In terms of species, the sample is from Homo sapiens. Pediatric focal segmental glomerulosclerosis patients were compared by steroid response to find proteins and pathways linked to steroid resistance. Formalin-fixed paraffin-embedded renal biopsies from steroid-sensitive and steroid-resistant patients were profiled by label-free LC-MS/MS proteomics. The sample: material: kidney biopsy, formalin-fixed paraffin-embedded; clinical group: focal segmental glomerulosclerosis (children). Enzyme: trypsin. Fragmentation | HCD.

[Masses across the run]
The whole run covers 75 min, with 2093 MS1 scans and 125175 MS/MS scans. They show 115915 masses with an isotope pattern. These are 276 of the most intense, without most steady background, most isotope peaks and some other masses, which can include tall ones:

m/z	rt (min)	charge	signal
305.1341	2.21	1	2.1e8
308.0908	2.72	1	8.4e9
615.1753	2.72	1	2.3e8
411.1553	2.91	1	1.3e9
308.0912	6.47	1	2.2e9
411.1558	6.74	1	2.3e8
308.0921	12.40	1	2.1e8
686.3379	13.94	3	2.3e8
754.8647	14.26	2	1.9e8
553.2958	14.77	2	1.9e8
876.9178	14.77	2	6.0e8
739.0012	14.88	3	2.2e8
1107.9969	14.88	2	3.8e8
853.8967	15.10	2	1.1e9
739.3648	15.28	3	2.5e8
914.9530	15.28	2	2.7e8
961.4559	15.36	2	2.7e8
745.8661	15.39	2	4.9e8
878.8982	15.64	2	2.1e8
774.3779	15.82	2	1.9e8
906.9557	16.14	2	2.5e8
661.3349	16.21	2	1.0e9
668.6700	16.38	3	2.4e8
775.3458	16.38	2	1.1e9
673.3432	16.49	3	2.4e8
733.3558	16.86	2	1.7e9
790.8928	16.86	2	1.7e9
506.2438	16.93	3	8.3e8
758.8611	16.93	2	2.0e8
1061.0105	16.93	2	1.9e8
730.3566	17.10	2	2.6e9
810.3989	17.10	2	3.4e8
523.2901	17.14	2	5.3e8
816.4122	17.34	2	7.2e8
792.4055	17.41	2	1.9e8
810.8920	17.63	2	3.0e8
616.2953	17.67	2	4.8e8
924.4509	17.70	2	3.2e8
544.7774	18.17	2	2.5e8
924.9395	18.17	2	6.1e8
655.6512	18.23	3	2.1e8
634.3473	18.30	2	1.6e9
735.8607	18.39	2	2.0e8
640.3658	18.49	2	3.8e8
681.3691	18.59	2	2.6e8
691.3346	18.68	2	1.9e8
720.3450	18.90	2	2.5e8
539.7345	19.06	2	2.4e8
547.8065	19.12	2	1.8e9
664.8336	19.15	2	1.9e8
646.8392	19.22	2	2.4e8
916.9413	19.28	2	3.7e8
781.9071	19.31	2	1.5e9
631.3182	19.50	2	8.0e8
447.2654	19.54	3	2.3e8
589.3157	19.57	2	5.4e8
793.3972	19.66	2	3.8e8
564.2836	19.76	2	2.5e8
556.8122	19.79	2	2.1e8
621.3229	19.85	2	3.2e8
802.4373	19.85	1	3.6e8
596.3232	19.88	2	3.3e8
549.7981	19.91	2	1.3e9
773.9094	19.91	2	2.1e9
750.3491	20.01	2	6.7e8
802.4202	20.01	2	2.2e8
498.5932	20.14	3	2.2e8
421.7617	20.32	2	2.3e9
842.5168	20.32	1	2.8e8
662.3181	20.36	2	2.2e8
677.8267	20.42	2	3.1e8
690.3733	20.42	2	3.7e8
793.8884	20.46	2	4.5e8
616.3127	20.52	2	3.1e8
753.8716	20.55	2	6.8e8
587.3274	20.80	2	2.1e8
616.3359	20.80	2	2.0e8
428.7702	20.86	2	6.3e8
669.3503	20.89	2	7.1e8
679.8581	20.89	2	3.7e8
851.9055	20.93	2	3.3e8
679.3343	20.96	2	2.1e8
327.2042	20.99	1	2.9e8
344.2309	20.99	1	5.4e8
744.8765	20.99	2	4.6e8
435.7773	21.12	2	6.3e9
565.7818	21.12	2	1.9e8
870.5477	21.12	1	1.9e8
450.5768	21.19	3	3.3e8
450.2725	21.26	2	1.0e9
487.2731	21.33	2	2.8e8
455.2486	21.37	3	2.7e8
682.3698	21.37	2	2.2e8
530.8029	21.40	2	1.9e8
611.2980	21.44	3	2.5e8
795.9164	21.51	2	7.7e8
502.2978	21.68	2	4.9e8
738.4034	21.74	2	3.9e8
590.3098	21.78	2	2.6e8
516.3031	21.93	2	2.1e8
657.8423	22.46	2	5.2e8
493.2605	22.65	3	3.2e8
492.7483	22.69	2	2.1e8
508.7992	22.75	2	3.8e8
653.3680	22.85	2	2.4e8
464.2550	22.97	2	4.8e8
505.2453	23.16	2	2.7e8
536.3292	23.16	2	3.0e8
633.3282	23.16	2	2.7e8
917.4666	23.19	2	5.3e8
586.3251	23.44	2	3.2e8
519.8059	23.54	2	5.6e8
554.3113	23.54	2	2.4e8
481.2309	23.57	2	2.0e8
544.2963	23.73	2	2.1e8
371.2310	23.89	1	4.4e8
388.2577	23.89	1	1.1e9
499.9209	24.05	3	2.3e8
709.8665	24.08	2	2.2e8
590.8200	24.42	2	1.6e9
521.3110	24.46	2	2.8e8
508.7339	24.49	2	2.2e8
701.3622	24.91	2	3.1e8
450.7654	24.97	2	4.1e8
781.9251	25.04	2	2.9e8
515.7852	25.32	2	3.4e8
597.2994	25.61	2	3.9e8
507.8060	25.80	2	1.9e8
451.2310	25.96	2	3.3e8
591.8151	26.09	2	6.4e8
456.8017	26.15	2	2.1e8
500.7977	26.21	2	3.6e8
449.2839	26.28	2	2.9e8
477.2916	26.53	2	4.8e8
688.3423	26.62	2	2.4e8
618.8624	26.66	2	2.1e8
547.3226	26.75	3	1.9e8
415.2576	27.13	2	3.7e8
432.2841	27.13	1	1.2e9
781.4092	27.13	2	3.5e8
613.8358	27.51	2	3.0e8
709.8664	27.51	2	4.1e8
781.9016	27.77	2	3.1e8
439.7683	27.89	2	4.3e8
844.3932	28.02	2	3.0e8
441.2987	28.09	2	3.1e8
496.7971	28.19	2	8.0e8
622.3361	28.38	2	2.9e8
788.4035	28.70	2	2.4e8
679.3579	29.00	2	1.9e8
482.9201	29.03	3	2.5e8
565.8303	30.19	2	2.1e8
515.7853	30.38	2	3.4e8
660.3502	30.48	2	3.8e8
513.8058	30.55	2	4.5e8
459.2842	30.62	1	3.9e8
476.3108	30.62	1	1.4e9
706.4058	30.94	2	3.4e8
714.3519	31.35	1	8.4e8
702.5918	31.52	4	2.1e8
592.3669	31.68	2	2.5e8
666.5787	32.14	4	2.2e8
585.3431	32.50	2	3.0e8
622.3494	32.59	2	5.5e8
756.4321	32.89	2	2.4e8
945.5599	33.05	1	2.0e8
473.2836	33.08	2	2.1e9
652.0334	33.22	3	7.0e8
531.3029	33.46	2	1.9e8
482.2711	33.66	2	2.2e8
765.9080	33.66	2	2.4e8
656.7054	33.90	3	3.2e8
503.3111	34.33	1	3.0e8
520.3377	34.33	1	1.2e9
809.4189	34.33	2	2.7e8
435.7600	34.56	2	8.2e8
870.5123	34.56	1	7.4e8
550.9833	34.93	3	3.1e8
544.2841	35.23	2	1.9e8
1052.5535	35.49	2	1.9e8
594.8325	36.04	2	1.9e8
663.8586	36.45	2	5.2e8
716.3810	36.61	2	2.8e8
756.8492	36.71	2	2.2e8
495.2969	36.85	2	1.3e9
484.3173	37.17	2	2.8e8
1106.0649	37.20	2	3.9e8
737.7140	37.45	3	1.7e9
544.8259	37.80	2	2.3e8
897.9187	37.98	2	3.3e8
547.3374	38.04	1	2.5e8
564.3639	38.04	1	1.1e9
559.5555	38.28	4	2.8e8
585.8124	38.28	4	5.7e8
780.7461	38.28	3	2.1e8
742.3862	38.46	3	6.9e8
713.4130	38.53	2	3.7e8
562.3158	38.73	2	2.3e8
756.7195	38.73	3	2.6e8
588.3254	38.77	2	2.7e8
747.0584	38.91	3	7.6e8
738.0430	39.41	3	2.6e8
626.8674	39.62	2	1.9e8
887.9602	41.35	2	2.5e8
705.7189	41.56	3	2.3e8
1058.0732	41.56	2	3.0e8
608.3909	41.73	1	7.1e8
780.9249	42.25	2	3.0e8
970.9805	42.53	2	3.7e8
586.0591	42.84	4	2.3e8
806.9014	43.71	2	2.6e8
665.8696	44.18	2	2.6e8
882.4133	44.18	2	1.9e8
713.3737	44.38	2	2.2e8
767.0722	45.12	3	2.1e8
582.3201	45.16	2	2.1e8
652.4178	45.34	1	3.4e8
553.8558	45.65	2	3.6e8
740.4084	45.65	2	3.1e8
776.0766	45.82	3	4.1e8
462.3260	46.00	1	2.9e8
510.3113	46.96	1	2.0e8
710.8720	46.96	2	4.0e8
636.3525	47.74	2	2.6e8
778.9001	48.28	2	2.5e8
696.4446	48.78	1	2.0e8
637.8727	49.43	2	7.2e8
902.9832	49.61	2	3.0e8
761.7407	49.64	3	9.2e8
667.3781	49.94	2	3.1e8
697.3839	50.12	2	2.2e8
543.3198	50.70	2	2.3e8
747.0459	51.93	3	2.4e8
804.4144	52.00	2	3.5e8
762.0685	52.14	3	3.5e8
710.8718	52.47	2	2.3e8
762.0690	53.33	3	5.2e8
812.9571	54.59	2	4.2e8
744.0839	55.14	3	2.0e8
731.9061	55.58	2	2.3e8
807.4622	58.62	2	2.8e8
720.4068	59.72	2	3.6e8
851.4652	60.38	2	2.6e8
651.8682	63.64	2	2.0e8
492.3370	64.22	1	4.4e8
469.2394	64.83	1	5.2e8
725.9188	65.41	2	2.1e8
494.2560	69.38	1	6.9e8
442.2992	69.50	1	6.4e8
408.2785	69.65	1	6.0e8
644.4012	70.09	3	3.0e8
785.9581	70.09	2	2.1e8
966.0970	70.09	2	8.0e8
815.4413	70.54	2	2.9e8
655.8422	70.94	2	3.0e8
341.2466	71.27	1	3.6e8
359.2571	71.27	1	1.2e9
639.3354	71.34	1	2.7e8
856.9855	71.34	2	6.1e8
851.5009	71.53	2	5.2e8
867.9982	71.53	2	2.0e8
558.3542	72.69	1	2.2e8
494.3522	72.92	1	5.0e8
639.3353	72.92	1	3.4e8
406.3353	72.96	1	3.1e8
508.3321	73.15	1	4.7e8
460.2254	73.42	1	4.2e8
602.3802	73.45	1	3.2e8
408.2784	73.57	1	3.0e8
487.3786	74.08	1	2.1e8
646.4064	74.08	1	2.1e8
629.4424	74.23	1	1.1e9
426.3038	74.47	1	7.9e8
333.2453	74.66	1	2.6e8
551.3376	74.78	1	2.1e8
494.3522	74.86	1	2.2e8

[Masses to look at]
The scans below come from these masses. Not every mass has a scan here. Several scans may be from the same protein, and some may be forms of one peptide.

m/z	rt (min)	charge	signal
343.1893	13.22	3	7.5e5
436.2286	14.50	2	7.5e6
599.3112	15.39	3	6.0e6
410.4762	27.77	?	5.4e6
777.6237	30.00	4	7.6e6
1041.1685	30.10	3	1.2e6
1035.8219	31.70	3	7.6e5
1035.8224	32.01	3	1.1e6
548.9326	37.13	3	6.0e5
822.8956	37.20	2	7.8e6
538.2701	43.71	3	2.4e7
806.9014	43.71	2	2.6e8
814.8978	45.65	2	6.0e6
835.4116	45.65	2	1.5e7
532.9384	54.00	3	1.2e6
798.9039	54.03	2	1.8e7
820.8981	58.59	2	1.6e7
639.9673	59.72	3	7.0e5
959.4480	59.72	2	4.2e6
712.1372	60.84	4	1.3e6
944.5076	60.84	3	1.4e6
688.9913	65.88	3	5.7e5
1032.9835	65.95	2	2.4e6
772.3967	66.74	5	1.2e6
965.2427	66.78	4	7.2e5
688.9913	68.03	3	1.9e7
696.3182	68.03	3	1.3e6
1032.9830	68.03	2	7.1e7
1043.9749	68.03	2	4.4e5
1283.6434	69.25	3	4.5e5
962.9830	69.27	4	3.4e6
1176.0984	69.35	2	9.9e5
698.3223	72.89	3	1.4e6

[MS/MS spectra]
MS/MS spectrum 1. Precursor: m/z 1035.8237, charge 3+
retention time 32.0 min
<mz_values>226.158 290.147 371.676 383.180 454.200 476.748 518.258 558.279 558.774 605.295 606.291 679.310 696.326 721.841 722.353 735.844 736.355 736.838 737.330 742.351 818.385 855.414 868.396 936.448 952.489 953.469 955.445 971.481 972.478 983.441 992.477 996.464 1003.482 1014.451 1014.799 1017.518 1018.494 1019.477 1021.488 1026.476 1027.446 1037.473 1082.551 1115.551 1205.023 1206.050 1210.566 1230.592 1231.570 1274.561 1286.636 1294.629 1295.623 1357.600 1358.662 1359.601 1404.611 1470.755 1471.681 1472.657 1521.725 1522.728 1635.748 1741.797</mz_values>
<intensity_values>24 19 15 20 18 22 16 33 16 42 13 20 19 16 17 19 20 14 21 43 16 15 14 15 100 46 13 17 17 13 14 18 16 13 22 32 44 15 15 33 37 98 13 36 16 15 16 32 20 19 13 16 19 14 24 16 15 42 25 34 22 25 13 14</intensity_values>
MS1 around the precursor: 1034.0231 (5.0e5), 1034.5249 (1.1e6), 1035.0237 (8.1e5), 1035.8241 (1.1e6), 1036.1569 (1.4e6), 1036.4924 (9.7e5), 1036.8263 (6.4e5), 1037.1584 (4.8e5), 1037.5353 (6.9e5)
Putative peptide: (fo)-WTTAPKPTMADELYNQDYPIHSVEDR
Match probability: 30%
Competing matches: none
From: Glycine amidinotransferase, mitochondrial (GATM, P50440), if the peptide is right
Assignments: 952.49 y8; 742.35 y6; 605.30 y5; 1115.55 y9; 1472.66 y12; 558.28 y9++; 1230.59 y10; 476.75 y8++; 679.31 b12++; 696.33 b6-NH3; 290.15 y2; 735.84 b13++; 1210.57 b11-H2O; 818.39 y13++; 518.26 y4; 371.68 y6++; 736.84 y12++; 1357.60 b12; 1635.75 y13

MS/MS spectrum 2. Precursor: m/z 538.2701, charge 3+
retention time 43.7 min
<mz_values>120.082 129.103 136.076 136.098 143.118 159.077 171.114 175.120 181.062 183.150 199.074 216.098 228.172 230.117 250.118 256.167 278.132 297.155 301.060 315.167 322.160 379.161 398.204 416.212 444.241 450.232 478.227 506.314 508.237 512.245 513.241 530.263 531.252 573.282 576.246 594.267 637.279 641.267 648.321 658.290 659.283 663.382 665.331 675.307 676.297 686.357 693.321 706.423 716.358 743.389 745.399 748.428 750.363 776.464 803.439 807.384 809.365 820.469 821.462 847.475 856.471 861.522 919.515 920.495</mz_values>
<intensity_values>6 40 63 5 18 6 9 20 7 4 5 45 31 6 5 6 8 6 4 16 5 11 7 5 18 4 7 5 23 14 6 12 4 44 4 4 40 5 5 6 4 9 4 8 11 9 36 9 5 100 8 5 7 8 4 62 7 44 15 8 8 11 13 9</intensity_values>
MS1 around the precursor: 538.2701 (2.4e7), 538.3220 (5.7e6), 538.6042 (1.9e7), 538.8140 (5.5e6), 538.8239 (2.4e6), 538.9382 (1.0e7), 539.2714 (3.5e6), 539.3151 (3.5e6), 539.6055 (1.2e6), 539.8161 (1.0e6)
Putative peptide: SQVTNYLGIEWM(ox)R
Match probability: 99%
Competing matches: none
From: Glycine amidinotransferase, mitochondrial (GATM, P50440)
Assignments: 743.39 y6-CH4SO; 136.08 imm Y; 807.38 y6; 216.10 b2; 573.28 y4-CH4SO; 637.28 y4; 693.32 b6; 508.24 y3; 175.12 y1; 143.12 LG-CO internal; 315.17 b3; 512.25 b5-H2O; 530.26 b5; 676.30 b6-NH3; 379.16 TNY internal; 171.11 LG internal; 856.47 y7-CH4SO; 675.31 b6-H2O; 750.36 y5; 398.20 b4-H2O; 478.23 VTNY internal; 297.16 b3-H2O; 322.16 y2; 416.21 b4; 199.07 b2-NH3; 665.33 a6

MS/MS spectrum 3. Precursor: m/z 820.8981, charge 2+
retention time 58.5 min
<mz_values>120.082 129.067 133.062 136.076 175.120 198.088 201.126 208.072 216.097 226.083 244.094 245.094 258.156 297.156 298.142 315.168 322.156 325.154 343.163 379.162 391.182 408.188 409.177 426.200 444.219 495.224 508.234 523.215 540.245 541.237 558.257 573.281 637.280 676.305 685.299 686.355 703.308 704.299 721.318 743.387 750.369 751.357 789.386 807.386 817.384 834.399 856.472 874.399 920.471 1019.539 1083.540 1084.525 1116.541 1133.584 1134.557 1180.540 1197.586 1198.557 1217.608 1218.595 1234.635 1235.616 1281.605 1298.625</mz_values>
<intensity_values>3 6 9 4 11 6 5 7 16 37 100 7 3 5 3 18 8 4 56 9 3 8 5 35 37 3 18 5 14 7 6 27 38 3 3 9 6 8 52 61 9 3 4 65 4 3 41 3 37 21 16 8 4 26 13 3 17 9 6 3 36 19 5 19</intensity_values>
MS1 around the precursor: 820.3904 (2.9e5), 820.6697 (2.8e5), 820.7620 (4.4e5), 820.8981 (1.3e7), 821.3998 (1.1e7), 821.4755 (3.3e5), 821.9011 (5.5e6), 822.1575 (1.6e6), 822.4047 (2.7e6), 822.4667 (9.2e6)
Against scan 2, this peptide measures about 27.99 Da heavier. The peaks in common include that scan's y1, y2, y3, y4, y5 and y6. Shifted by that mass: that scan's b2 to 244.09, b3 to 343.16, b5 to 558.26, b6 to 721.32.
Putative peptide: (fo)-SQVTNYLGIEWM(ox)R
Match probability: 90%
Competing matches: none
From: Glycine amidinotransferase, mitochondrial (GATM, P50440)
Assignments: 244.09 b2; 807.39 y6; 743.39 y6-CH4SO; 343.16 b3; 721.32 b6; 856.47 y7-CH4SO; 637.28 y4; 920.47 y7; 226.08 b2-H2O; 1234.64 y10-CH4SO; 426.20 b4-H2O; 573.28 y4-CH4SO; 1133.58 y9-CH4SO; 1019.54 y8-CH4SO; 1298.63 y10; 315.17 a3; 508.23 y3; 1197.59 y9; 216.10 a2; 1083.54 y8; 540.25 b5-H2O; 175.12 y1; 750.37 y5; 379.16 TNY internal; 322.16 y2; 704.30 b6-NH3; 558.26 b5; 703.31 b6-H2O; 201.13 VT internal; 1281.61 y10-NH3; 136.08 imm Y; 817.38 b7-NH3; 325.15 b3-H2O; 258.16 y2-CH4SO; 834.40 b7; 874.40 b8-NH3

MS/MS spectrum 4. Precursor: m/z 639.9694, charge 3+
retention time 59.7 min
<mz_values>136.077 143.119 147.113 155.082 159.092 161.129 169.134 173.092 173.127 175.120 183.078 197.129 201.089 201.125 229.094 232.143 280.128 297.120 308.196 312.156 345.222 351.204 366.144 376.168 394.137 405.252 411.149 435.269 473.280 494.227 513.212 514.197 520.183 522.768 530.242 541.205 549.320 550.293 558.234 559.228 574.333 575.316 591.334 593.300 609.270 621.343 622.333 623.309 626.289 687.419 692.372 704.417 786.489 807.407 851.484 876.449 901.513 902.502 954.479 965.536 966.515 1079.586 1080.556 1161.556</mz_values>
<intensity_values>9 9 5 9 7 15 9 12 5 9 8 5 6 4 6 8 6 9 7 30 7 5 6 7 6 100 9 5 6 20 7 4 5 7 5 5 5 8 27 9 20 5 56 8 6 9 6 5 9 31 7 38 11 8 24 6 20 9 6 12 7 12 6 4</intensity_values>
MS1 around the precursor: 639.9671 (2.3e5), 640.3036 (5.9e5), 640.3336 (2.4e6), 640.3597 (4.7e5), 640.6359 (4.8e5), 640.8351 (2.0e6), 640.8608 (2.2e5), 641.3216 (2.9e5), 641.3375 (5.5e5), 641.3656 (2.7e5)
Putative peptide: VTTEFEPC(cam)FDAADFIR
Match probability: 90%
Competing matches: none
From: Glycine amidinotransferase, mitochondrial (GATM, P50440)
Assignments: 175.12 y1; 621.34 y5; 807.41 y7; 550.29 y4; 692.37 y6; 954.48 y8; 435.27 y3; 173.13 a2; 201.13 b2

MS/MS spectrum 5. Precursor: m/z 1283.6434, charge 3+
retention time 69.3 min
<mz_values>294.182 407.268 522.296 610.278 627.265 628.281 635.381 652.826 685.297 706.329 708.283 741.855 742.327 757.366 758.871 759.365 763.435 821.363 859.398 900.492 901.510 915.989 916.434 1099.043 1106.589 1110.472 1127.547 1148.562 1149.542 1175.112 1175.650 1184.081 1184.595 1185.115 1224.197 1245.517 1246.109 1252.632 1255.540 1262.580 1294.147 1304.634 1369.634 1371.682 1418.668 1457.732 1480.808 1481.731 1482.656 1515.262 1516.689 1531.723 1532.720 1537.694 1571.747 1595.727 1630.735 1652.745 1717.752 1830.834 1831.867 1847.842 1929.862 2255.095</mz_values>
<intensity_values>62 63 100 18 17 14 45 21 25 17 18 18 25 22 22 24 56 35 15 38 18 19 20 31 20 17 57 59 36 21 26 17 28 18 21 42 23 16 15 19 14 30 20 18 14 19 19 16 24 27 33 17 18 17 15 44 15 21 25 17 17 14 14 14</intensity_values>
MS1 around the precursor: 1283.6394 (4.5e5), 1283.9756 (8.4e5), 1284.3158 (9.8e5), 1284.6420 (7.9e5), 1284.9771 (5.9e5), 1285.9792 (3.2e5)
Putative peptide: DPNPM(ox)HIDATFNIIGPGIVLSNPDRPC(triox)HQIDLFK
Match probability: 60%
Competing matches: DP(ox)NPMHIDATFNIIGPGIVLSNPDRPC(triox)HQIDLFK 15%; DPNP(ox)MHIDATFNIIGPGIVLSNPDRPC(triox)HQIDLFK 15%
From: Glycine amidinotransferase, mitochondrial (GATM, P50440)
Assignments (best match): 522.30 y4; 407.27 y3; 294.18 y2; 1148.56 y9; 1127.55 y20++; 763.44 y6; 635.38 y5; 1595.73 b14; 900.49 y7; 821.36 b7; 1099.04 y19++; 1304.63 y10; 685.30 b12++; 1482.66 b13; 758.87 y12++; 757.37 b7-CH4SO; 652.83 y10++; 1652.75 b15; 1175.11 y21-H2O++; 708.28 b6; 1255.54 b11; 1630.74 y13; 859.40 y14++; 1418.67 b13-CH4SO; 628.28 b11++

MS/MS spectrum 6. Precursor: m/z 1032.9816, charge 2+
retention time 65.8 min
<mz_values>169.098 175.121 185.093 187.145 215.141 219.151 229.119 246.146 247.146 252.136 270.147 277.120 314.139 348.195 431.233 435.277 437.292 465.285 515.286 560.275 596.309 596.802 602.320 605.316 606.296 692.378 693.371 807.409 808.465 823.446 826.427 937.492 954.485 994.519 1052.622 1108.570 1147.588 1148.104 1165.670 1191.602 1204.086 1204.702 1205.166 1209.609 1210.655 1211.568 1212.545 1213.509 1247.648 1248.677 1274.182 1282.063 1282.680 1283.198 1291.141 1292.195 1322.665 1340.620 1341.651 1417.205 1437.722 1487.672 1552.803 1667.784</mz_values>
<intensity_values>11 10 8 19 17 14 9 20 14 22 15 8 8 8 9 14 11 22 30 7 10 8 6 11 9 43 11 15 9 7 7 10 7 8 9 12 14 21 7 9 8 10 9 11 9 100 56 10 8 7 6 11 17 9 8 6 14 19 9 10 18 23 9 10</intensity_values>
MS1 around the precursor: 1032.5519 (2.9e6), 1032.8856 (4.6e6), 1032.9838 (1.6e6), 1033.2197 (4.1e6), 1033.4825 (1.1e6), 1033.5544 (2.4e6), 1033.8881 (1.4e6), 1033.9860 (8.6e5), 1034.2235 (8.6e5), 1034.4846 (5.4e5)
Against scan 4, the neutral mass is about 147.06 Da heavier. The peaks in common include scan 4's y1, y3, y6, y7 and y8. Shifted by that mass: scan 4's b2 to 348.20 (b3 here).
Putative peptide: FVTTEFEPC(cam)FDAADFIR
Match probability: 99%
Competing matches: none
From: Glycine amidinotransferase, mitochondrial (GATM, P50440)
Assignments: 1211.57 y10; 692.38 y6; 1487.67 y12; 1340.62 y11; 807.41 y7; 247.15 b2; 219.15 a2; 435.28 y3; 175.12 y1; 431.23 b4-H2O; 606.30 y10++; 348.20 b3; 560.28 b5-H2O; 954.49 y8

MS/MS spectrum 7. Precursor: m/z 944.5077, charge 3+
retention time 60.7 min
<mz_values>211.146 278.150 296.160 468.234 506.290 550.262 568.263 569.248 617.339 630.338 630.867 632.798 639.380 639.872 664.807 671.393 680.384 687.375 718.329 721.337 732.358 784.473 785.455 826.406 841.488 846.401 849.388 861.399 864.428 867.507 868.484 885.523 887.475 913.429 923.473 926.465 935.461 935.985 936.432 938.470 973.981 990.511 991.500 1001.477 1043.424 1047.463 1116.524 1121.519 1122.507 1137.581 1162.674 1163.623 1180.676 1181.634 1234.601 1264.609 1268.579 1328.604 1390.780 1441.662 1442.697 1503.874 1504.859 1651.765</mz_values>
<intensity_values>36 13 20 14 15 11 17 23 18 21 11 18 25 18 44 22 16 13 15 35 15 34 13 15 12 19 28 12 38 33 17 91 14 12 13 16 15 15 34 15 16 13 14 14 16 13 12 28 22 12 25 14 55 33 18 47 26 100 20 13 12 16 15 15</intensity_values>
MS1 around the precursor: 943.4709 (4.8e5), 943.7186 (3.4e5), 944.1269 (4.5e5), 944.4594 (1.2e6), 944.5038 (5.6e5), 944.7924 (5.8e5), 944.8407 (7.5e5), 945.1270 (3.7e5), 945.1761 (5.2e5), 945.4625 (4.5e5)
Putative peptide: K(me)AGWTIITPPTPIIPDDHPLWM(ox)SSK
Match probability: 35%
Competing matches: none
From: Glycine amidinotransferase, mitochondrial (GATM, P50440), if the peptide is right
Assignments: 1328.60 y11; 885.52 b8; 1180.68 b11; 664.81 y11++; 864.43 y7; 211.15 PI internal; 721.34 y12++; 784.47 b7; 867.51 b8-H2O; 1162.67 b11-H2O; 671.39 b6; 296.16 TPP internal; 846.40 y7-H2O; 632.80 y11-CH4SO++; 868.48 b8-NH3; 973.98 y17++; 1503.87 b14; 826.41 y14++; 1163.62 b11-NH3; 1001.48 y8; 278.15 TPP-H2O internal; 1441.66 y12; 1137.58 y20++; 1116.52 y9

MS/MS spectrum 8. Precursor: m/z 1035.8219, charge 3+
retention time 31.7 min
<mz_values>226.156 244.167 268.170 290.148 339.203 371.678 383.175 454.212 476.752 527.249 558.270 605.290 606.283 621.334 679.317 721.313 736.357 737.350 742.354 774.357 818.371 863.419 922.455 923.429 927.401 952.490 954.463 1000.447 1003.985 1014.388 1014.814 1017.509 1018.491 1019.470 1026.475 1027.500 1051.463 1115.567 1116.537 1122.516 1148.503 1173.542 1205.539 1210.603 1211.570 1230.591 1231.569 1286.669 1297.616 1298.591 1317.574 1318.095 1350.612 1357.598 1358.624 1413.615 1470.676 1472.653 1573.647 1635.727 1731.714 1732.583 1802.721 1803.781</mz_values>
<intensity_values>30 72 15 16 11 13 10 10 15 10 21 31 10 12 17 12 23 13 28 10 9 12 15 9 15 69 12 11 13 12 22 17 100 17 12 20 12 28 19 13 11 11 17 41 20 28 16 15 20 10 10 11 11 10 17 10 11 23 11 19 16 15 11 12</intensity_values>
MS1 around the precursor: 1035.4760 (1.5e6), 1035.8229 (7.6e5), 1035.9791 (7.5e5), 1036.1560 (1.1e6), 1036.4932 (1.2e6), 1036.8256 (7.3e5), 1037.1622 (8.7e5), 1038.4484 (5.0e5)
Putative peptide: (fo)-WTTAPKPTMADELYNQDYPIHSVEDR
Match probability: 35%
Competing matches: none
From: Glycine amidinotransferase, mitochondrial (GATM, P50440), if the peptide is right
Assignments: 952.49 y8; 605.29 y5; 742.35 y6; 1230.59 y10; 1115.57 y9; 1472.65 y12; 558.27 y9++; 1635.73 y13; 679.32 b12++; 1358.62 y11; 290.15 y2; 476.75 y8++; 371.68 y6++; 1470.68 b13; 1148.50 y19++; 1173.54 b20-H2O++; 1357.60 b12; 606.28 b11-NH3++; 818.37 y13++

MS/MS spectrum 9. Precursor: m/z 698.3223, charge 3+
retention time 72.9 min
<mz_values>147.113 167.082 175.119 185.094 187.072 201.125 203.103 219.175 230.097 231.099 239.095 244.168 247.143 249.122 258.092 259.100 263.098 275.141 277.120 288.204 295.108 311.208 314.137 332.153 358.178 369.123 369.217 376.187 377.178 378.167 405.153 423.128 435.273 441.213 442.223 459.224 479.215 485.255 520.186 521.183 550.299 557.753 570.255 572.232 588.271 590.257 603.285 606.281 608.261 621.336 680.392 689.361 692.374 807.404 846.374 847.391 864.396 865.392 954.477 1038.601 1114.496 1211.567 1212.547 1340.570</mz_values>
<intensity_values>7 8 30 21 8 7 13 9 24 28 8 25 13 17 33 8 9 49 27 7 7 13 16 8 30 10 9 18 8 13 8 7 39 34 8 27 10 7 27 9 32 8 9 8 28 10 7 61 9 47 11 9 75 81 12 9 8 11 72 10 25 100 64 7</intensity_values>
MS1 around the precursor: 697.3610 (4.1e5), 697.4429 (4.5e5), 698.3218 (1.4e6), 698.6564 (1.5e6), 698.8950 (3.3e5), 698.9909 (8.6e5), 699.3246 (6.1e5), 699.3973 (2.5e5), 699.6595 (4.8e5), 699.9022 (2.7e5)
Relative to scan 6, this peptide measures about 28.00 Da heavier. Shared peaks include that scan's y1, y3, y6, y7, y8 and y10. Moved by the same mass: scan 6's b2 to 275.14, b3 to 376.19.
Putative peptide: (fo)-FVTTEFEPC(cam)FDAADFIR
Match probability: 85%
Competing matches: none
From: Glycine amidinotransferase, mitochondrial (GATM, P50440)
Assignments: 1211.57 y10; 807.40 y7; 692.37 y6; 954.48 y8; 606.28 b5; 275.14 b2; 621.34 y5; 435.27 y3; 258.09 PC(cam) internal; 550.30 y4; 358.18 b3-H2O; 175.12 y1; 588.27 b5-H2O; 231.10 TE internal; 459.22 b4-H2O; 277.12 EF internal; 520.19 PC(cam)FD internal; 1114.50 y9; 230.10 PC(cam)-CO internal; 185.09 TT-H2O internal; 376.19 b3; 249.12 EF-CO internal; 378.17 TEF internal; 203.10 TT internal; 247.14 a2; 479.22 TTEF internal; 187.07 DA internal; 557.75 y9++; 288.20 y2; 201.13 VT internal

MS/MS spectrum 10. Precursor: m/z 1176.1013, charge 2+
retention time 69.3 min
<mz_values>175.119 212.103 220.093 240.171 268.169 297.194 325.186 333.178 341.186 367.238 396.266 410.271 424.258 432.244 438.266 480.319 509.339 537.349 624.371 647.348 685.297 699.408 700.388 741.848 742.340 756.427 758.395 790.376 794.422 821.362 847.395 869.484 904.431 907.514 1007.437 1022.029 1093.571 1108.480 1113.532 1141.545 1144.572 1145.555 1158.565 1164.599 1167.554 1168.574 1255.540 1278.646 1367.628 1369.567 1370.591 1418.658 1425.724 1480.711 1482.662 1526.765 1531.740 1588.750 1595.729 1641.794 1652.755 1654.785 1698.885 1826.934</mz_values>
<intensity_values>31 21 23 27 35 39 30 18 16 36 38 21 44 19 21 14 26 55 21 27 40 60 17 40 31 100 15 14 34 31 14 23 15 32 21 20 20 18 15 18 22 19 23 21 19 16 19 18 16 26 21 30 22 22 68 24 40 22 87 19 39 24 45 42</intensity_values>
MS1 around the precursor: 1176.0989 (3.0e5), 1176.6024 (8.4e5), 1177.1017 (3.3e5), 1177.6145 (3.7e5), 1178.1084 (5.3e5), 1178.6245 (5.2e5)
Putative peptide: DPNPM(ox)HIDATFNIIGPGIVLSN
Match probability: 80%
Competing matches: DP(ox)NPMHIDATFNIIGPGIVLSN 10%; DPNP(ox)MHIDATFNIIGPGIVLSN 10%
From: Glycine amidinotransferase, mitochondrial (GATM, P50440)
Assignments (best match): 756.43 y8; 1595.73 b14; 1482.66 b13; 699.41 y7; 685.30 b12++; 741.85 b13++; 1652.76 b15; 821.36 b7; 325.19 IGPG internal; 1369.57 b12; 220.09 y2; 1007.44 b9; 212.10 GPG internal; 1255.54 b11; 1167.55 precursor-NH3++; 432.24 y4; 1108.48 b10; 333.18 y3; 480.32 PGIVL internal

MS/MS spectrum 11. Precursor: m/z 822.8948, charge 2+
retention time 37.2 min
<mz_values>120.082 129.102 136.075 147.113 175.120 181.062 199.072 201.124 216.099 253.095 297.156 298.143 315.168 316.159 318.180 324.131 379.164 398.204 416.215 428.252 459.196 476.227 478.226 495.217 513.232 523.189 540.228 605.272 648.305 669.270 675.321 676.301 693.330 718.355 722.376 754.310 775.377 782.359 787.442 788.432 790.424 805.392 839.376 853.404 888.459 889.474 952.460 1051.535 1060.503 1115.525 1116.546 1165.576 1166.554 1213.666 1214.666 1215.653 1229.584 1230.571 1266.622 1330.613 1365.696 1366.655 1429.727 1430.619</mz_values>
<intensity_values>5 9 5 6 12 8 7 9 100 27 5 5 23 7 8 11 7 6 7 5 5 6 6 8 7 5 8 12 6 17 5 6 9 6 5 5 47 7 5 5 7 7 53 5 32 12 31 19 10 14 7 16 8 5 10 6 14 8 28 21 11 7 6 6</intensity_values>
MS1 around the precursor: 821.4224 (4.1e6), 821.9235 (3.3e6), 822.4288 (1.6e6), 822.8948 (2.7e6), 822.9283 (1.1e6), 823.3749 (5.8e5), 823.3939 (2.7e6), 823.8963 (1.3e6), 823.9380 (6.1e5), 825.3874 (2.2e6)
Relative to scan 2, the neutral mass is about 31.99 Da heavier. The peaks in common include that scan's b2, b3, b4, b6 and y1. Moved by the same mass: that scan's y3 to 540.23, y4 to 669.27, y5 to 782.36, y6 to 839.38.
Putative peptide: SQVTNYLGIEW(diox)M(ox)R
Match probability: 90%
Competing matches: none
From: Glycine amidinotransferase, mitochondrial (GATM, P50440)
Assignments: 216.10 b2; 839.38 y6; 775.38 y6-CH4SO; 888.46 y7-CH4SO; 952.46 y7; 1266.62 y10-CH4SO; 315.17 b3; 1330.61 y10; 669.27 y4; 1165.58 y9-CH4SO; 1115.53 y8; 605.27 y4-CH4SO; 175.12 y1; 201.12 VT internal; 693.33 b6; 540.23 y3; 513.23 b5-NH3; 782.36 y5; 379.16 TNY internal; 199.07 b2-NH3; 416.22 b4; 676.30 b6-NH3; 718.36 y5-CH4SO; 476.23 y3-CH4SO; 398.20 b4-H2O; 298.14 b3-NH3; 297.16 b3-H2O; 136.08 imm Y

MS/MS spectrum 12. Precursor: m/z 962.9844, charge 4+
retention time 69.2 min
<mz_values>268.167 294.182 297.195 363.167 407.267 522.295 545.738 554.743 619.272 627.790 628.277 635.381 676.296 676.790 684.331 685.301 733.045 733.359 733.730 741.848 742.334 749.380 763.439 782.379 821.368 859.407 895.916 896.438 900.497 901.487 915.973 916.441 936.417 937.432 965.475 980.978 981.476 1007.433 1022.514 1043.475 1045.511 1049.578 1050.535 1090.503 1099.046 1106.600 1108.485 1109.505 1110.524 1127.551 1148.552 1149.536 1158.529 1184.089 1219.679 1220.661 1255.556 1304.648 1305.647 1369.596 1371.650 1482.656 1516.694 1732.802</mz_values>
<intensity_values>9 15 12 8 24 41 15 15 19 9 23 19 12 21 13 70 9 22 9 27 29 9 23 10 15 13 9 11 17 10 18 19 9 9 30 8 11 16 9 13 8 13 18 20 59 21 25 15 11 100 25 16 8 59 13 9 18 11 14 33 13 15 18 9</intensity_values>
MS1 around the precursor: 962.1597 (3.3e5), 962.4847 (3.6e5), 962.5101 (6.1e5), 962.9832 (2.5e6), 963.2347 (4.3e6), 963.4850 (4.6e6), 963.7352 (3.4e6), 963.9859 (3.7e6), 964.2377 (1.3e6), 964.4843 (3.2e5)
Putative peptide: DPNPM(ox)HIDATFNIIGPGIVLSNPDRPC(triox)HQIDLFK
Match probability: 55%
Competing matches: DP(ox)NPMHIDATFNIIGPGIVLSNPDRPC(triox)HQIDLFK 15%; DPNP(ox)MHIDATFNIIGPGIVLSNPDRPC(triox)HQIDLFK 15%
From: Glycine amidinotransferase, mitochondrial (GATM, P50440)
Assignments (best match): 685.30 b12++; 1099.05 y19++; 522.30 y4; 1369.60 b12; 965.48 y16++; 741.85 b13++; 1108.49 b10; 1148.55 y9; 407.27 y3; 763.44 y6; 628.28 b11++; 676.79 b12-NH3++; 635.38 y5; 619.27 b11-H2O++; 1050.54 y18++; 1255.56 b11; 900.50 y7; 1007.43 b9; 294.18 y2; 821.37 b7; 554.74 b10++; 1482.66 b13; 545.74 b10-H2O++; 1305.65 y10 isotope; 859.41 y14++; 676.30 b12-H2O++; 1304.65 y10; 1732.80 b16-NH3; 268.17 IGP internal; 733.05 y19+++; 363.17 TFN internal

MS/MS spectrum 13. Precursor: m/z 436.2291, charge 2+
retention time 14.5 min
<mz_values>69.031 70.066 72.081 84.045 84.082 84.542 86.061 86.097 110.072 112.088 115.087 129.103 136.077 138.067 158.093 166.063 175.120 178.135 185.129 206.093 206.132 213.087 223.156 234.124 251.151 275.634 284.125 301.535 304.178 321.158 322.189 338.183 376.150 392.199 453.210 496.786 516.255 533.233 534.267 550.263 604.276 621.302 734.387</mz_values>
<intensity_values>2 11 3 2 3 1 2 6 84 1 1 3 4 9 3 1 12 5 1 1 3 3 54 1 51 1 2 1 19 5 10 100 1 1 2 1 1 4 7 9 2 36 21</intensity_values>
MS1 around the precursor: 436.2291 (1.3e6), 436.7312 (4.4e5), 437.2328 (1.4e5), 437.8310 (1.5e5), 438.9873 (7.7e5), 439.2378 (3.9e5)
Putative peptide: HLAPDYR
Match probability: 99%
Competing matches: none
From: Glycine amidinotransferase, mitochondrial (GATM, P50440)
Assignments: 338.18 y2; 110.07 imm H; 223.16 a2; 251.15 b2; 621.30 y5; 734.39 y6; 304.18 b3-H2O; 175.12 y1; 70.07 imm P; 322.19 b3; 550.26 y4; 534.27 b5; 86.10 imm L/I; 321.16 y2-NH3; 136.08 imm Y; 533.23 y4-NH3; 213.09 PD internal; 158.09 y1-NH3; 604.28 y5-NH3; 284.13 APD internal; 453.21 y3; 112.09 imm R-NH3; 516.26 b5-H2O; 275.63 y4++; 185.13 LA internal; 376.15 PDY internal

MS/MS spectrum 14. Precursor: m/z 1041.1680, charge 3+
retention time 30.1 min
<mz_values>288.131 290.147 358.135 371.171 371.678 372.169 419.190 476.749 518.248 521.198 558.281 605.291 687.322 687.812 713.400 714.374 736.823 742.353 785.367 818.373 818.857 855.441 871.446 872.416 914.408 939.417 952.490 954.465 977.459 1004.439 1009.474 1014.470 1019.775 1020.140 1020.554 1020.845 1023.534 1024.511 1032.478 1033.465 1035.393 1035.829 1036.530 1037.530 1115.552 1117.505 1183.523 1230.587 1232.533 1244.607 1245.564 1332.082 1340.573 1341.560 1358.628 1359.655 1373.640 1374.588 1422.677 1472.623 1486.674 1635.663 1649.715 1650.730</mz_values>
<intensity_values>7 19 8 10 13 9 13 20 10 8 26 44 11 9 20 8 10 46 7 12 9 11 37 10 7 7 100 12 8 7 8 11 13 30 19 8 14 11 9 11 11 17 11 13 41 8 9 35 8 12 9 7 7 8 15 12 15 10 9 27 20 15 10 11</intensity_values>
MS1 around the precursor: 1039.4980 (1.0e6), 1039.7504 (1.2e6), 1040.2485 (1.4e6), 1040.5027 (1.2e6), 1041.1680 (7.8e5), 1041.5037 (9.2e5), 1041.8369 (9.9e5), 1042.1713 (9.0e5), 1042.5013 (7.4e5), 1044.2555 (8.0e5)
Putative peptide: not identified

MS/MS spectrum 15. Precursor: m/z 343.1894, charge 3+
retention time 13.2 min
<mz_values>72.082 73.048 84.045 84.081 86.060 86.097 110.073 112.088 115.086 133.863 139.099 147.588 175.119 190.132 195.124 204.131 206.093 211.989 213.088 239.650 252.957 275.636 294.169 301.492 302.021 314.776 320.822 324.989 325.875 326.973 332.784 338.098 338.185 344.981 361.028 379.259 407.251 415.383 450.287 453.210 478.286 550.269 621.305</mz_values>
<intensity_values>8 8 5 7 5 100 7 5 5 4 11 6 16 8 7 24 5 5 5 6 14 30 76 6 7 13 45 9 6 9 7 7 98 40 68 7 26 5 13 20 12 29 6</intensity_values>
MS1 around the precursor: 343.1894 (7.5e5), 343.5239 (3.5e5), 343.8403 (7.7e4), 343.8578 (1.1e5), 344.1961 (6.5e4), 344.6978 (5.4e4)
Compared with scan 13, this peptide measures about 156.10 Da heavier. Shared peaks include scan 13's y1, y2, y3, y4, y4++ and y5. Moved by the same mass: that scan's b2 to 407.25 (b3 here), b3 to 478.29 (b4 here).
Putative peptide: RHLAPDYR
Match probability: 99%
Competing matches: none
From: Glycine amidinotransferase, mitochondrial (GATM, P50440)
Assignments: 86.10 imm L/I; 338.19 y2; 294.17 b2; 275.64 y4++; 550.27 y4; 407.25 b3; 204.13 b3++; 453.21 y3; 175.12 y1; 478.29 b4; 379.26 a3; 110.07 imm H; 195.12 b3-H2O++; 239.65 b4++; 621.31 y5; 147.59 b2++; 112.09 imm R-NH3; 213.09 PD internal

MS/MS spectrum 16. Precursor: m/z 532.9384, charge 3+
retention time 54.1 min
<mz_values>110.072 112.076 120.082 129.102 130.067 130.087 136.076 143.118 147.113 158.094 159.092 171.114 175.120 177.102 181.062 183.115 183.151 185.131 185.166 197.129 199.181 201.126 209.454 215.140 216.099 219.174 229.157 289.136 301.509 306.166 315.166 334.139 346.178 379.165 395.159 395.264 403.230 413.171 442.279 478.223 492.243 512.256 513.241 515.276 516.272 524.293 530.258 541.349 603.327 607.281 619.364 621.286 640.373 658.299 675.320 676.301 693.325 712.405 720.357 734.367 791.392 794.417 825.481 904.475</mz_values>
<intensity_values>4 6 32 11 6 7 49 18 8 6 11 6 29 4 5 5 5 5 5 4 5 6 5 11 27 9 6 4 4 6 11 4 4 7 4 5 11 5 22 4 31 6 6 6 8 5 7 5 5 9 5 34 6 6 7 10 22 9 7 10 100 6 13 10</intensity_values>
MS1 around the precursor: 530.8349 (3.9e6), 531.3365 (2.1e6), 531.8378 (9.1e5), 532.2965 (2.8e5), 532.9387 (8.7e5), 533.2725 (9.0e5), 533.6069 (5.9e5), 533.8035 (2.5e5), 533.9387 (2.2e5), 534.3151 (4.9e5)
Compared with scan 2, the neutral mass is about 16.00 Da lighter. Shared peaks include that scan's b2, b3, b5, b6 and y1. Moved by the same mass: scan 2's y3 to 492.24, y4 to 621.29, y5 to 734.37, y6 to 791.39.
Putative peptide: SQVTNYLGIEWMR
Match probability: 99%
Competing matches: none
From: Glycine amidinotransferase, mitochondrial (GATM, P50440)
Assignments: 791.39 y6; 136.08 imm Y; 621.29 y4; 492.24 y3; 175.12 y1; 216.10 b2; 693.33 b6; 143.12 LG-CO internal; 159.09 imm W; 315.17 b3; 676.30 b6-NH3; 904.48 y7; 734.37 y5; 379.17 TNY internal; 675.32 b6-H2O; 530.26 b5; 171.11 LG internal; 158.09 y1-NH3; 201.13 VT internal; 183.12 VT-H2O internal; 289.14 y2-NH3

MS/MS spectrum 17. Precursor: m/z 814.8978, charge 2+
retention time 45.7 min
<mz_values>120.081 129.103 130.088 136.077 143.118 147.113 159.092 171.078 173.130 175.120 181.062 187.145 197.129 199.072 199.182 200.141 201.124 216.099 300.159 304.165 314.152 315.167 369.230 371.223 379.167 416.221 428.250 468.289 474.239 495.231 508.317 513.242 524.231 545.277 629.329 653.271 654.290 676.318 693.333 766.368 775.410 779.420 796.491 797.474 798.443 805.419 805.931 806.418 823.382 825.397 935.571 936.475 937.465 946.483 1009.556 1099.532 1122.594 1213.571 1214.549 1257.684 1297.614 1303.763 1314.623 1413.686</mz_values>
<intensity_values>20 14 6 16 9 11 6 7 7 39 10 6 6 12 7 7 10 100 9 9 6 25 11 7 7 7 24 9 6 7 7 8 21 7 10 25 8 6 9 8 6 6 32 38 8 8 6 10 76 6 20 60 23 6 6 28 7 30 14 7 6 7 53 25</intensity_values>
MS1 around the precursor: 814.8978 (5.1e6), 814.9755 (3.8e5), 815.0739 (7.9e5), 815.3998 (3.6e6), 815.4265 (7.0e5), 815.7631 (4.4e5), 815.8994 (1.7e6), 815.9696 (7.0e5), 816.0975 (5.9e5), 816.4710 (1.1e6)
Relative to scan 11, the neutral mass is about 15.99 Da lighter. Recurring here: scan 11's b2, b3, b4, b6 and y1. Shifted by that mass: that scan's y3 to 524.23, y4 to 653.27, y5 to 766.37, y6 to 823.38, y7 to 936.48.
Putative peptide: SQVTNYLGIEW(diox)MR
Match probability: 55%
Competing matches: SQVTNYLGIEWM(diox)R 30%
From: Glycine amidinotransferase, mitochondrial (GATM, P50440)
Assignments (best match): 216.10 b2; 823.38 y6; 936.48 y7; 1314.62 y10; 175.12 y1; 1213.57 y9; 1099.53 y8; 315.17 b3; 653.27 y4; 1413.69 y11; 524.23 y3; 136.08 imm Y; 199.07 b2-NH3; 806.42 b7; 201.12 VT internal; 693.33 b6; 300.16 GIE internal; 766.37 y5; 513.24 b5-NH3; 416.22 b4; 173.13 VT-CO internal; 1297.61 y10-NH3; 159.09 imm W

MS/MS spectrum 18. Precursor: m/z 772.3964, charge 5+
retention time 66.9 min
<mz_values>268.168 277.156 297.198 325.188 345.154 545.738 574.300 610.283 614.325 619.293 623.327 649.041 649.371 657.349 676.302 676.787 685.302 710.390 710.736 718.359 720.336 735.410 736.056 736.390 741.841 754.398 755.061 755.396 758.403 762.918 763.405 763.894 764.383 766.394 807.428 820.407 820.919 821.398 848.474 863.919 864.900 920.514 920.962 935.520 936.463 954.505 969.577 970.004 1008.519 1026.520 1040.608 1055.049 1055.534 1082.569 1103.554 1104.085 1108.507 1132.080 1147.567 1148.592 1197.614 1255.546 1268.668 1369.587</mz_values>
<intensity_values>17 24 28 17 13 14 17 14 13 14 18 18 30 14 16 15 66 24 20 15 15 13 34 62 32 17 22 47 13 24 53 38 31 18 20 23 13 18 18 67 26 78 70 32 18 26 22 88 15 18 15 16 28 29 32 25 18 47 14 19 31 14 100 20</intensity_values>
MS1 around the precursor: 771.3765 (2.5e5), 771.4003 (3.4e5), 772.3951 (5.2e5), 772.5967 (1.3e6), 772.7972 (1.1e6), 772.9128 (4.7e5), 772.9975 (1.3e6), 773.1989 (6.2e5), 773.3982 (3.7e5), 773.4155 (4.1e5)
Putative peptide: DPNPM(ox)HIDATFNIIGPGIVLSNPDRPC(cam)HQIDLFK
Match probability: 90%
Competing matches: none
From: Glycine amidinotransferase, mitochondrial (GATM, P50440)
Assignments: 970.00 y16++; 863.92 y14++; 685.30 b12++; 736.39 y19+++ isotope; 755.40 y20+++ isotope; 1132.08 y20++; 736.06 y19+++; 741.84 b13++; 277.16 y2-NH3; 820.41 y13++; 755.06 y20+++; 1369.59 b12; 1026.52 y17++; 268.17 IGP internal; 325.19 IGPG internal; 1055.05 y18++; 676.30 b12-H2O++; 676.79 b12-NH3++; 657.35 y10++; 545.74 b10-H2O++; 1255.55 b11

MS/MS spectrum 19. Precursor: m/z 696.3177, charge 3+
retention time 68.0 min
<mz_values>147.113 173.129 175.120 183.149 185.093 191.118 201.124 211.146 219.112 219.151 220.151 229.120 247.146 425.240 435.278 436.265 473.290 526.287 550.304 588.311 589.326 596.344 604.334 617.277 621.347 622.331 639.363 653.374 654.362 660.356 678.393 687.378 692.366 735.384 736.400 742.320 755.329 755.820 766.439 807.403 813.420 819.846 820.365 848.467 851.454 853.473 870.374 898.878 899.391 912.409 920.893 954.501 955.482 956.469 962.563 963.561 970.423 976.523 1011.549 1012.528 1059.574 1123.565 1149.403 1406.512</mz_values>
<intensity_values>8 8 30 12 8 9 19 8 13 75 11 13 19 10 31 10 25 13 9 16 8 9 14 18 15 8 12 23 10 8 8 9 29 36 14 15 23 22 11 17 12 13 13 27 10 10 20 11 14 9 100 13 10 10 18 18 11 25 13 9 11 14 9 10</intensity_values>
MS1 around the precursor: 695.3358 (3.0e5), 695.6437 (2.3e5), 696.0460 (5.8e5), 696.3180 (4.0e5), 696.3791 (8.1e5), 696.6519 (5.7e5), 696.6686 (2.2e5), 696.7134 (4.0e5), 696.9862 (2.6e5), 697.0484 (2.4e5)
Against scan 6, the neutral mass is about 21.98 Da heavier. Shared peaks include scan 6's b2, y1, y3 and y6. Shifted by that mass, divided by the ion's charge: that scan's y10++ to 617.28.
Putative peptide: FVTTEFEPC(cam)FDAADFIR plus a sodium ion in place of a proton (+21.982 Da), site not determined
Match probability: 90%
Competing matches: none
From: Glycine amidinotransferase, mitochondrial (GATM, P50440)
Assignments: 920.89 y15++; 219.15 a2; 435.28 y3; 175.12 y1; 692.37 y6; 755.33 y12++; 870.37 y14++; 247.15 b2; 617.28 y10++; 621.35 y5; 819.85 y13++; 970.42 y16++; 550.30 y4

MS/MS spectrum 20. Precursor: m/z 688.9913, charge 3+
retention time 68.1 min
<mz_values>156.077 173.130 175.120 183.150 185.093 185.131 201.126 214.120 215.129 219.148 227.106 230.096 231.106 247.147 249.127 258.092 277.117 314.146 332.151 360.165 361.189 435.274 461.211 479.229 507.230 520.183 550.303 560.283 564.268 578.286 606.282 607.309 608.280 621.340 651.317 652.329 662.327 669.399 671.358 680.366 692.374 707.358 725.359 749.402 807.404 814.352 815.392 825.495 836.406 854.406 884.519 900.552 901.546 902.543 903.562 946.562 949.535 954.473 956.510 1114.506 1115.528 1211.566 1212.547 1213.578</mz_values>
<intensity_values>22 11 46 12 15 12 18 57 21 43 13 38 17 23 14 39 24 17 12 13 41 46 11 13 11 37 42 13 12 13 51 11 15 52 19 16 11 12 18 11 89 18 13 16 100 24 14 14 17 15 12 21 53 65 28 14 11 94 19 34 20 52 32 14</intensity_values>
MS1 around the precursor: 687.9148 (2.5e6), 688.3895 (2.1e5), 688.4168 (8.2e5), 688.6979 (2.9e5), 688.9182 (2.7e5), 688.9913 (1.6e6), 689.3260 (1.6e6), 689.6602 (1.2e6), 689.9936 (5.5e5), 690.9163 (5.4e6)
Same neutral mass as scan 6, at another charge, but 2 min later. Recurring here: that scan's b2, y1, y3, y6, y7, y8, y10 and y10++.
Putative peptide: FVTTEFEPC(cam)FDAADFIR
Match probability: 99%
Competing matches: none
From: Glycine amidinotransferase, mitochondrial (GATM, P50440)
Assignments: 807.40 y7; 954.47 y8; 692.37 y6; 621.34 y5; 1211.57 y10; 606.28 y10++; 175.12 y1; 435.27 y3; 219.15 a2; 550.30 y4; 258.09 PC(cam) internal; 230.10 PC(cam)-CO internal; 1114.51 y9; 247.15 b2; 201.13 VT internal; 854.41 b7; 227.11 EP internal; 560.28 b5-H2O; 578.29 b5; 725.36 b6; 173.13 VT-CO internal

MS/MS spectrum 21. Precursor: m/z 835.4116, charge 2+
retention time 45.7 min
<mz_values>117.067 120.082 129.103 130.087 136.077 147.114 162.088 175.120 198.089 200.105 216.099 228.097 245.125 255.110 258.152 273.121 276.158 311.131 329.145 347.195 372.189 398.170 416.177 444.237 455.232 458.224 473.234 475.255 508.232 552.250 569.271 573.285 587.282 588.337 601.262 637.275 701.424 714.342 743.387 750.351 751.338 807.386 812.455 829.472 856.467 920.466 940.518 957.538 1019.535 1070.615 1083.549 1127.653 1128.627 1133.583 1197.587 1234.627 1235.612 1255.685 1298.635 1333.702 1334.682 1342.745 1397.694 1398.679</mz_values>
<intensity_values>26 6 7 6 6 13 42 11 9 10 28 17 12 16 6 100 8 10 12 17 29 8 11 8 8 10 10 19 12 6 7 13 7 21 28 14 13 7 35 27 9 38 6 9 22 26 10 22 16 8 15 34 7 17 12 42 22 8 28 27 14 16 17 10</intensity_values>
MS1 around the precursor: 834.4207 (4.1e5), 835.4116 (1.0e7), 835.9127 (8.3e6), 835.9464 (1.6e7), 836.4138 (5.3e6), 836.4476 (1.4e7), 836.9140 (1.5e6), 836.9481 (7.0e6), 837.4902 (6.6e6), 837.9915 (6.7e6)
Compared with scan 2, this peptide measures about 57.02 Da heavier. Recurring here: scan 2's y1, y3, y4 and y6. Moved by the same mass: scan 2's b2 to 273.12, b3 to 372.19, b4 to 473.23, b5 to 587.28, b6 to 750.35.
Putative peptide: (cam)-SQVTNYLGIEWM(ox)R
Match probability: 75%
Competing matches: none
From: Glycine amidinotransferase, mitochondrial (GATM, P50440), if the peptide is right
Assignments: 273.12 b2; 1234.63 y10-CH4SO; 807.39 y6; 743.39 y6-CH4SO; 372.19 b3; 1298.64 y10; 750.35 b6; 1333.70 y11-CH4SO; 920.47 y7; 117.07 a1; 856.47 y7-CH4SO; 1397.69 y11; 1133.58 y9-CH4SO; 1019.54 y8-CH4SO; 255.11 b2-H2O; 1083.55 y8; 637.28 y4; 573.29 y4-CH4SO; 1197.59 y9; 245.13 a2; 508.23 y3; 175.12 y1; 473.23 b4; 444.24 y3-CH4SO; 455.23 b4-H2O; 587.28 b5; 569.27 b5-H2O; 136.08 imm Y

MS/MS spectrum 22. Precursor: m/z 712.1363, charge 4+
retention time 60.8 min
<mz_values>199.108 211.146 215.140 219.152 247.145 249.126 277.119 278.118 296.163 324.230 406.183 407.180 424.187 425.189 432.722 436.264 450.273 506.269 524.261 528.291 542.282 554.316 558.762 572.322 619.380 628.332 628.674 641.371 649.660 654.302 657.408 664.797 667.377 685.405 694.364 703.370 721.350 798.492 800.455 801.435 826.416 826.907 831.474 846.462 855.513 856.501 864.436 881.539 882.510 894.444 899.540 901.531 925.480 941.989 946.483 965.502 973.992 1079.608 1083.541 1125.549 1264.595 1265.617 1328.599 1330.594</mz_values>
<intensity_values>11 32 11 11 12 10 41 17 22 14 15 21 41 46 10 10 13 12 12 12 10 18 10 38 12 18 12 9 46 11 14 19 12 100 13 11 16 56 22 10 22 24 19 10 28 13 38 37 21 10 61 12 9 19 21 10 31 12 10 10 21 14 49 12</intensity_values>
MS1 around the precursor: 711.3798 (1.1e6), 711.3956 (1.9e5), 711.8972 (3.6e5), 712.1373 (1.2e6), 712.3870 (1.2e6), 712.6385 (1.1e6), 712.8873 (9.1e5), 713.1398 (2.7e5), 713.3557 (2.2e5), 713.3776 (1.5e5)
Putative peptide: K(me2)AGWTIITPPTPIIPDDHPLWM(ox)SSK
Match probability: 35%
Competing matches: none
From: Glycine amidinotransferase, mitochondrial (GATM, P50440), if the peptide is right
Assignments: 685.41 b6; 899.54 b8; 798.49 b7; 1328.60 y11; 649.66 y17+++; 572.32 b5; 864.44 y7; 881.54 b8-H2O; 211.15 b2-NH3; 973.99 y17++; 296.16 TPP internal; 826.42 y14++; 1264.60 y11-CH4SO; 882.51 b8-NH3; 941.99 y17-CH4SO++; 664.80 y11++; 554.32 b5-H2O; 721.35 y12++; 657.41 a6; 324.23 PII internal; 450.27 b8++; 856.50 b16-H2O++; 215.14 TI internal; 654.30 y5; 199.11 TP internal; 432.72 y7++; 558.76 y9++; 925.48 y16++

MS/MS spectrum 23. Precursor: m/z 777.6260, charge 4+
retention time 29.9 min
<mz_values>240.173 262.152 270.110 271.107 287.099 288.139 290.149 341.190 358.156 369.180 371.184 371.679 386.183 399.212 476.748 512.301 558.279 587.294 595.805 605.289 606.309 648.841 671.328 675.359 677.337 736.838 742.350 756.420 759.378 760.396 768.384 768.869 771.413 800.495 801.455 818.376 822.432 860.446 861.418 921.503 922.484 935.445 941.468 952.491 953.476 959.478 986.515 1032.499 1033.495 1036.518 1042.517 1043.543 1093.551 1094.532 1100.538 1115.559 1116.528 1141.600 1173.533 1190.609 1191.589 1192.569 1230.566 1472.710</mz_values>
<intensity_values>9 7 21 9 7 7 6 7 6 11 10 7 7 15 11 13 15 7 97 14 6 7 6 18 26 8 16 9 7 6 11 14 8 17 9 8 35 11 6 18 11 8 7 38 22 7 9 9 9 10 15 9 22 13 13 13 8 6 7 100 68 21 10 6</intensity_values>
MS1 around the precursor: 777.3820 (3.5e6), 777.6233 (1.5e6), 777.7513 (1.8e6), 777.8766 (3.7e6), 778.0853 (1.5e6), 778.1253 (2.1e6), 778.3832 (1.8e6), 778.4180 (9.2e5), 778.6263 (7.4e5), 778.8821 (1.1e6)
Putative peptide: WTTAPK(me)PTM(ox)ADELYNQDYPIHSVEDR
Match probability: 15%
Competing matches: WTTAPKPTM(ox)ADE(me)LYNQDYPIHSVEDR 5%; WTTAPKPTM(ox)AD(me)ELYNQDYPIHSVEDR 5%
From: Glycine amidinotransferase, mitochondrial (GATM, P50440), if the peptide is right
Assignments (best match): 952.49 y8; 742.35 y6; 558.28 b10++; 605.29 y5; 1115.56 b10; 476.75 y8++; 1230.57 b11; 818.38 b14++; 736.84 y12++; 935.45 y8-NH3; 371.68 y6++; 341.19 b6-H2O++; 288.14 b2; 1472.71 b13; 290.15 y2

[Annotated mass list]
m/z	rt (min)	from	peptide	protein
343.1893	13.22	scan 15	RHLAPDYR	GATM
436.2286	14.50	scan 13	HLAPDYR	GATM
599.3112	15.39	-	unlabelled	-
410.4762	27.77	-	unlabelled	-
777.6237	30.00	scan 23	WTTAPK(me)PTM(ox)ADELYNQDYPIHSVEDR (only a guess)	GATM, if the peptide is right
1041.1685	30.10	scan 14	unlabelled	-
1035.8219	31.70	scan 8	(fo)-WTTAPKPTMADELYNQDYPIHSVEDR (only a guess)	GATM, if the peptide is right
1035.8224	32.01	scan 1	(fo)-WTTAPKPTMADELYNQDYPIHSVEDR (only a guess)	GATM, if the peptide is right
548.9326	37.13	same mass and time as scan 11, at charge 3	SQVTNYLGIEW(diox)M(ox)R	GATM
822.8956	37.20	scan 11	SQVTNYLGIEW(diox)M(ox)R	GATM
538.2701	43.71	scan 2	SQVTNYLGIEWM(ox)R	GATM
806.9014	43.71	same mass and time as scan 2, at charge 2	SQVTNYLGIEWM(ox)R	GATM
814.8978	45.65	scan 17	SQVTNYLGIEW(diox)MR (site uncertain)	GATM
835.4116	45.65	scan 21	(cam)-SQVTNYLGIEWM(ox)R (uncertain)	GATM, if the peptide is right
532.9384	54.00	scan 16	SQVTNYLGIEWMR	GATM
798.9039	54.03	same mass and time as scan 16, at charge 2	SQVTNYLGIEWMR	GATM
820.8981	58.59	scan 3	(fo)-SQVTNYLGIEWM(ox)R	GATM
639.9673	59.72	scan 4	VTTEFEPC(cam)FDAADFIR	GATM
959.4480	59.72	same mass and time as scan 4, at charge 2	VTTEFEPC(cam)FDAADFIR	GATM
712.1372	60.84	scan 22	K(me2)AGWTIITPPTPIIPDDHPLWM(ox)SSK (only a guess)	GATM, if the peptide is right
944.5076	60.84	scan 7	K(me)AGWTIITPPTPIIPDDHPLWM(ox)SSK (only a guess)	GATM, if the peptide is right
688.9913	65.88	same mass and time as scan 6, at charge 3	FVTTEFEPC(cam)FDAADFIR	GATM
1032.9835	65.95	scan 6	FVTTEFEPC(cam)FDAADFIR	GATM
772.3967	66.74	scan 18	DPNPM(ox)HIDATFNIIGPGIVLSNPDRPC(cam)HQIDLFK	GATM
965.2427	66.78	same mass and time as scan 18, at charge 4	DPNPM(ox)HIDATFNIIGPGIVLSNPDRPC(cam)HQIDLFK	GATM
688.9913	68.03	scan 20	FVTTEFEPC(cam)FDAADFIR	GATM
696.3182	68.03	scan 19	FVTTEFEPC(cam)FDAADFIR plus a sodium ion in place of a proton (+21.982 Da), site not determined	GATM
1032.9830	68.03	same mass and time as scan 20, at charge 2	FVTTEFEPC(cam)FDAADFIR	GATM
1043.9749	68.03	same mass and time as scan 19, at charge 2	FVTTEFEPC(cam)FDAADFIR plus a sodium ion in place of a proton (+21.982 Da), site not determined	GATM
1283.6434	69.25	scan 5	DPNPM(ox)HIDATFNIIGPGIVLSNPDRPC(triox)HQIDLFK (site uncertain)	GATM
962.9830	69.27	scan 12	DPNPM(ox)HIDATFNIIGPGIVLSNPDRPC(triox)HQIDLFK (site uncertain)	GATM
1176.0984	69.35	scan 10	DPNPM(ox)HIDATFNIIGPGIVLSN (site uncertain)	GATM
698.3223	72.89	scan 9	(fo)-FVTTEFEPC(cam)FDAADFIR	GATM

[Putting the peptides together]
- Scans 2, 3, 4, 5, 6, 9, 10, 11, 12, 13, 15, 16, 17, 18, 19 and 20: 7 peptides of Glycine amidinotransferase, mitochondrial (GATM, P50440). These scans cover residues 244-260, 270-290 and 298-331 of its 423 residues. Scans 1, 7, 8, 21, 22 and 23 may belong here too.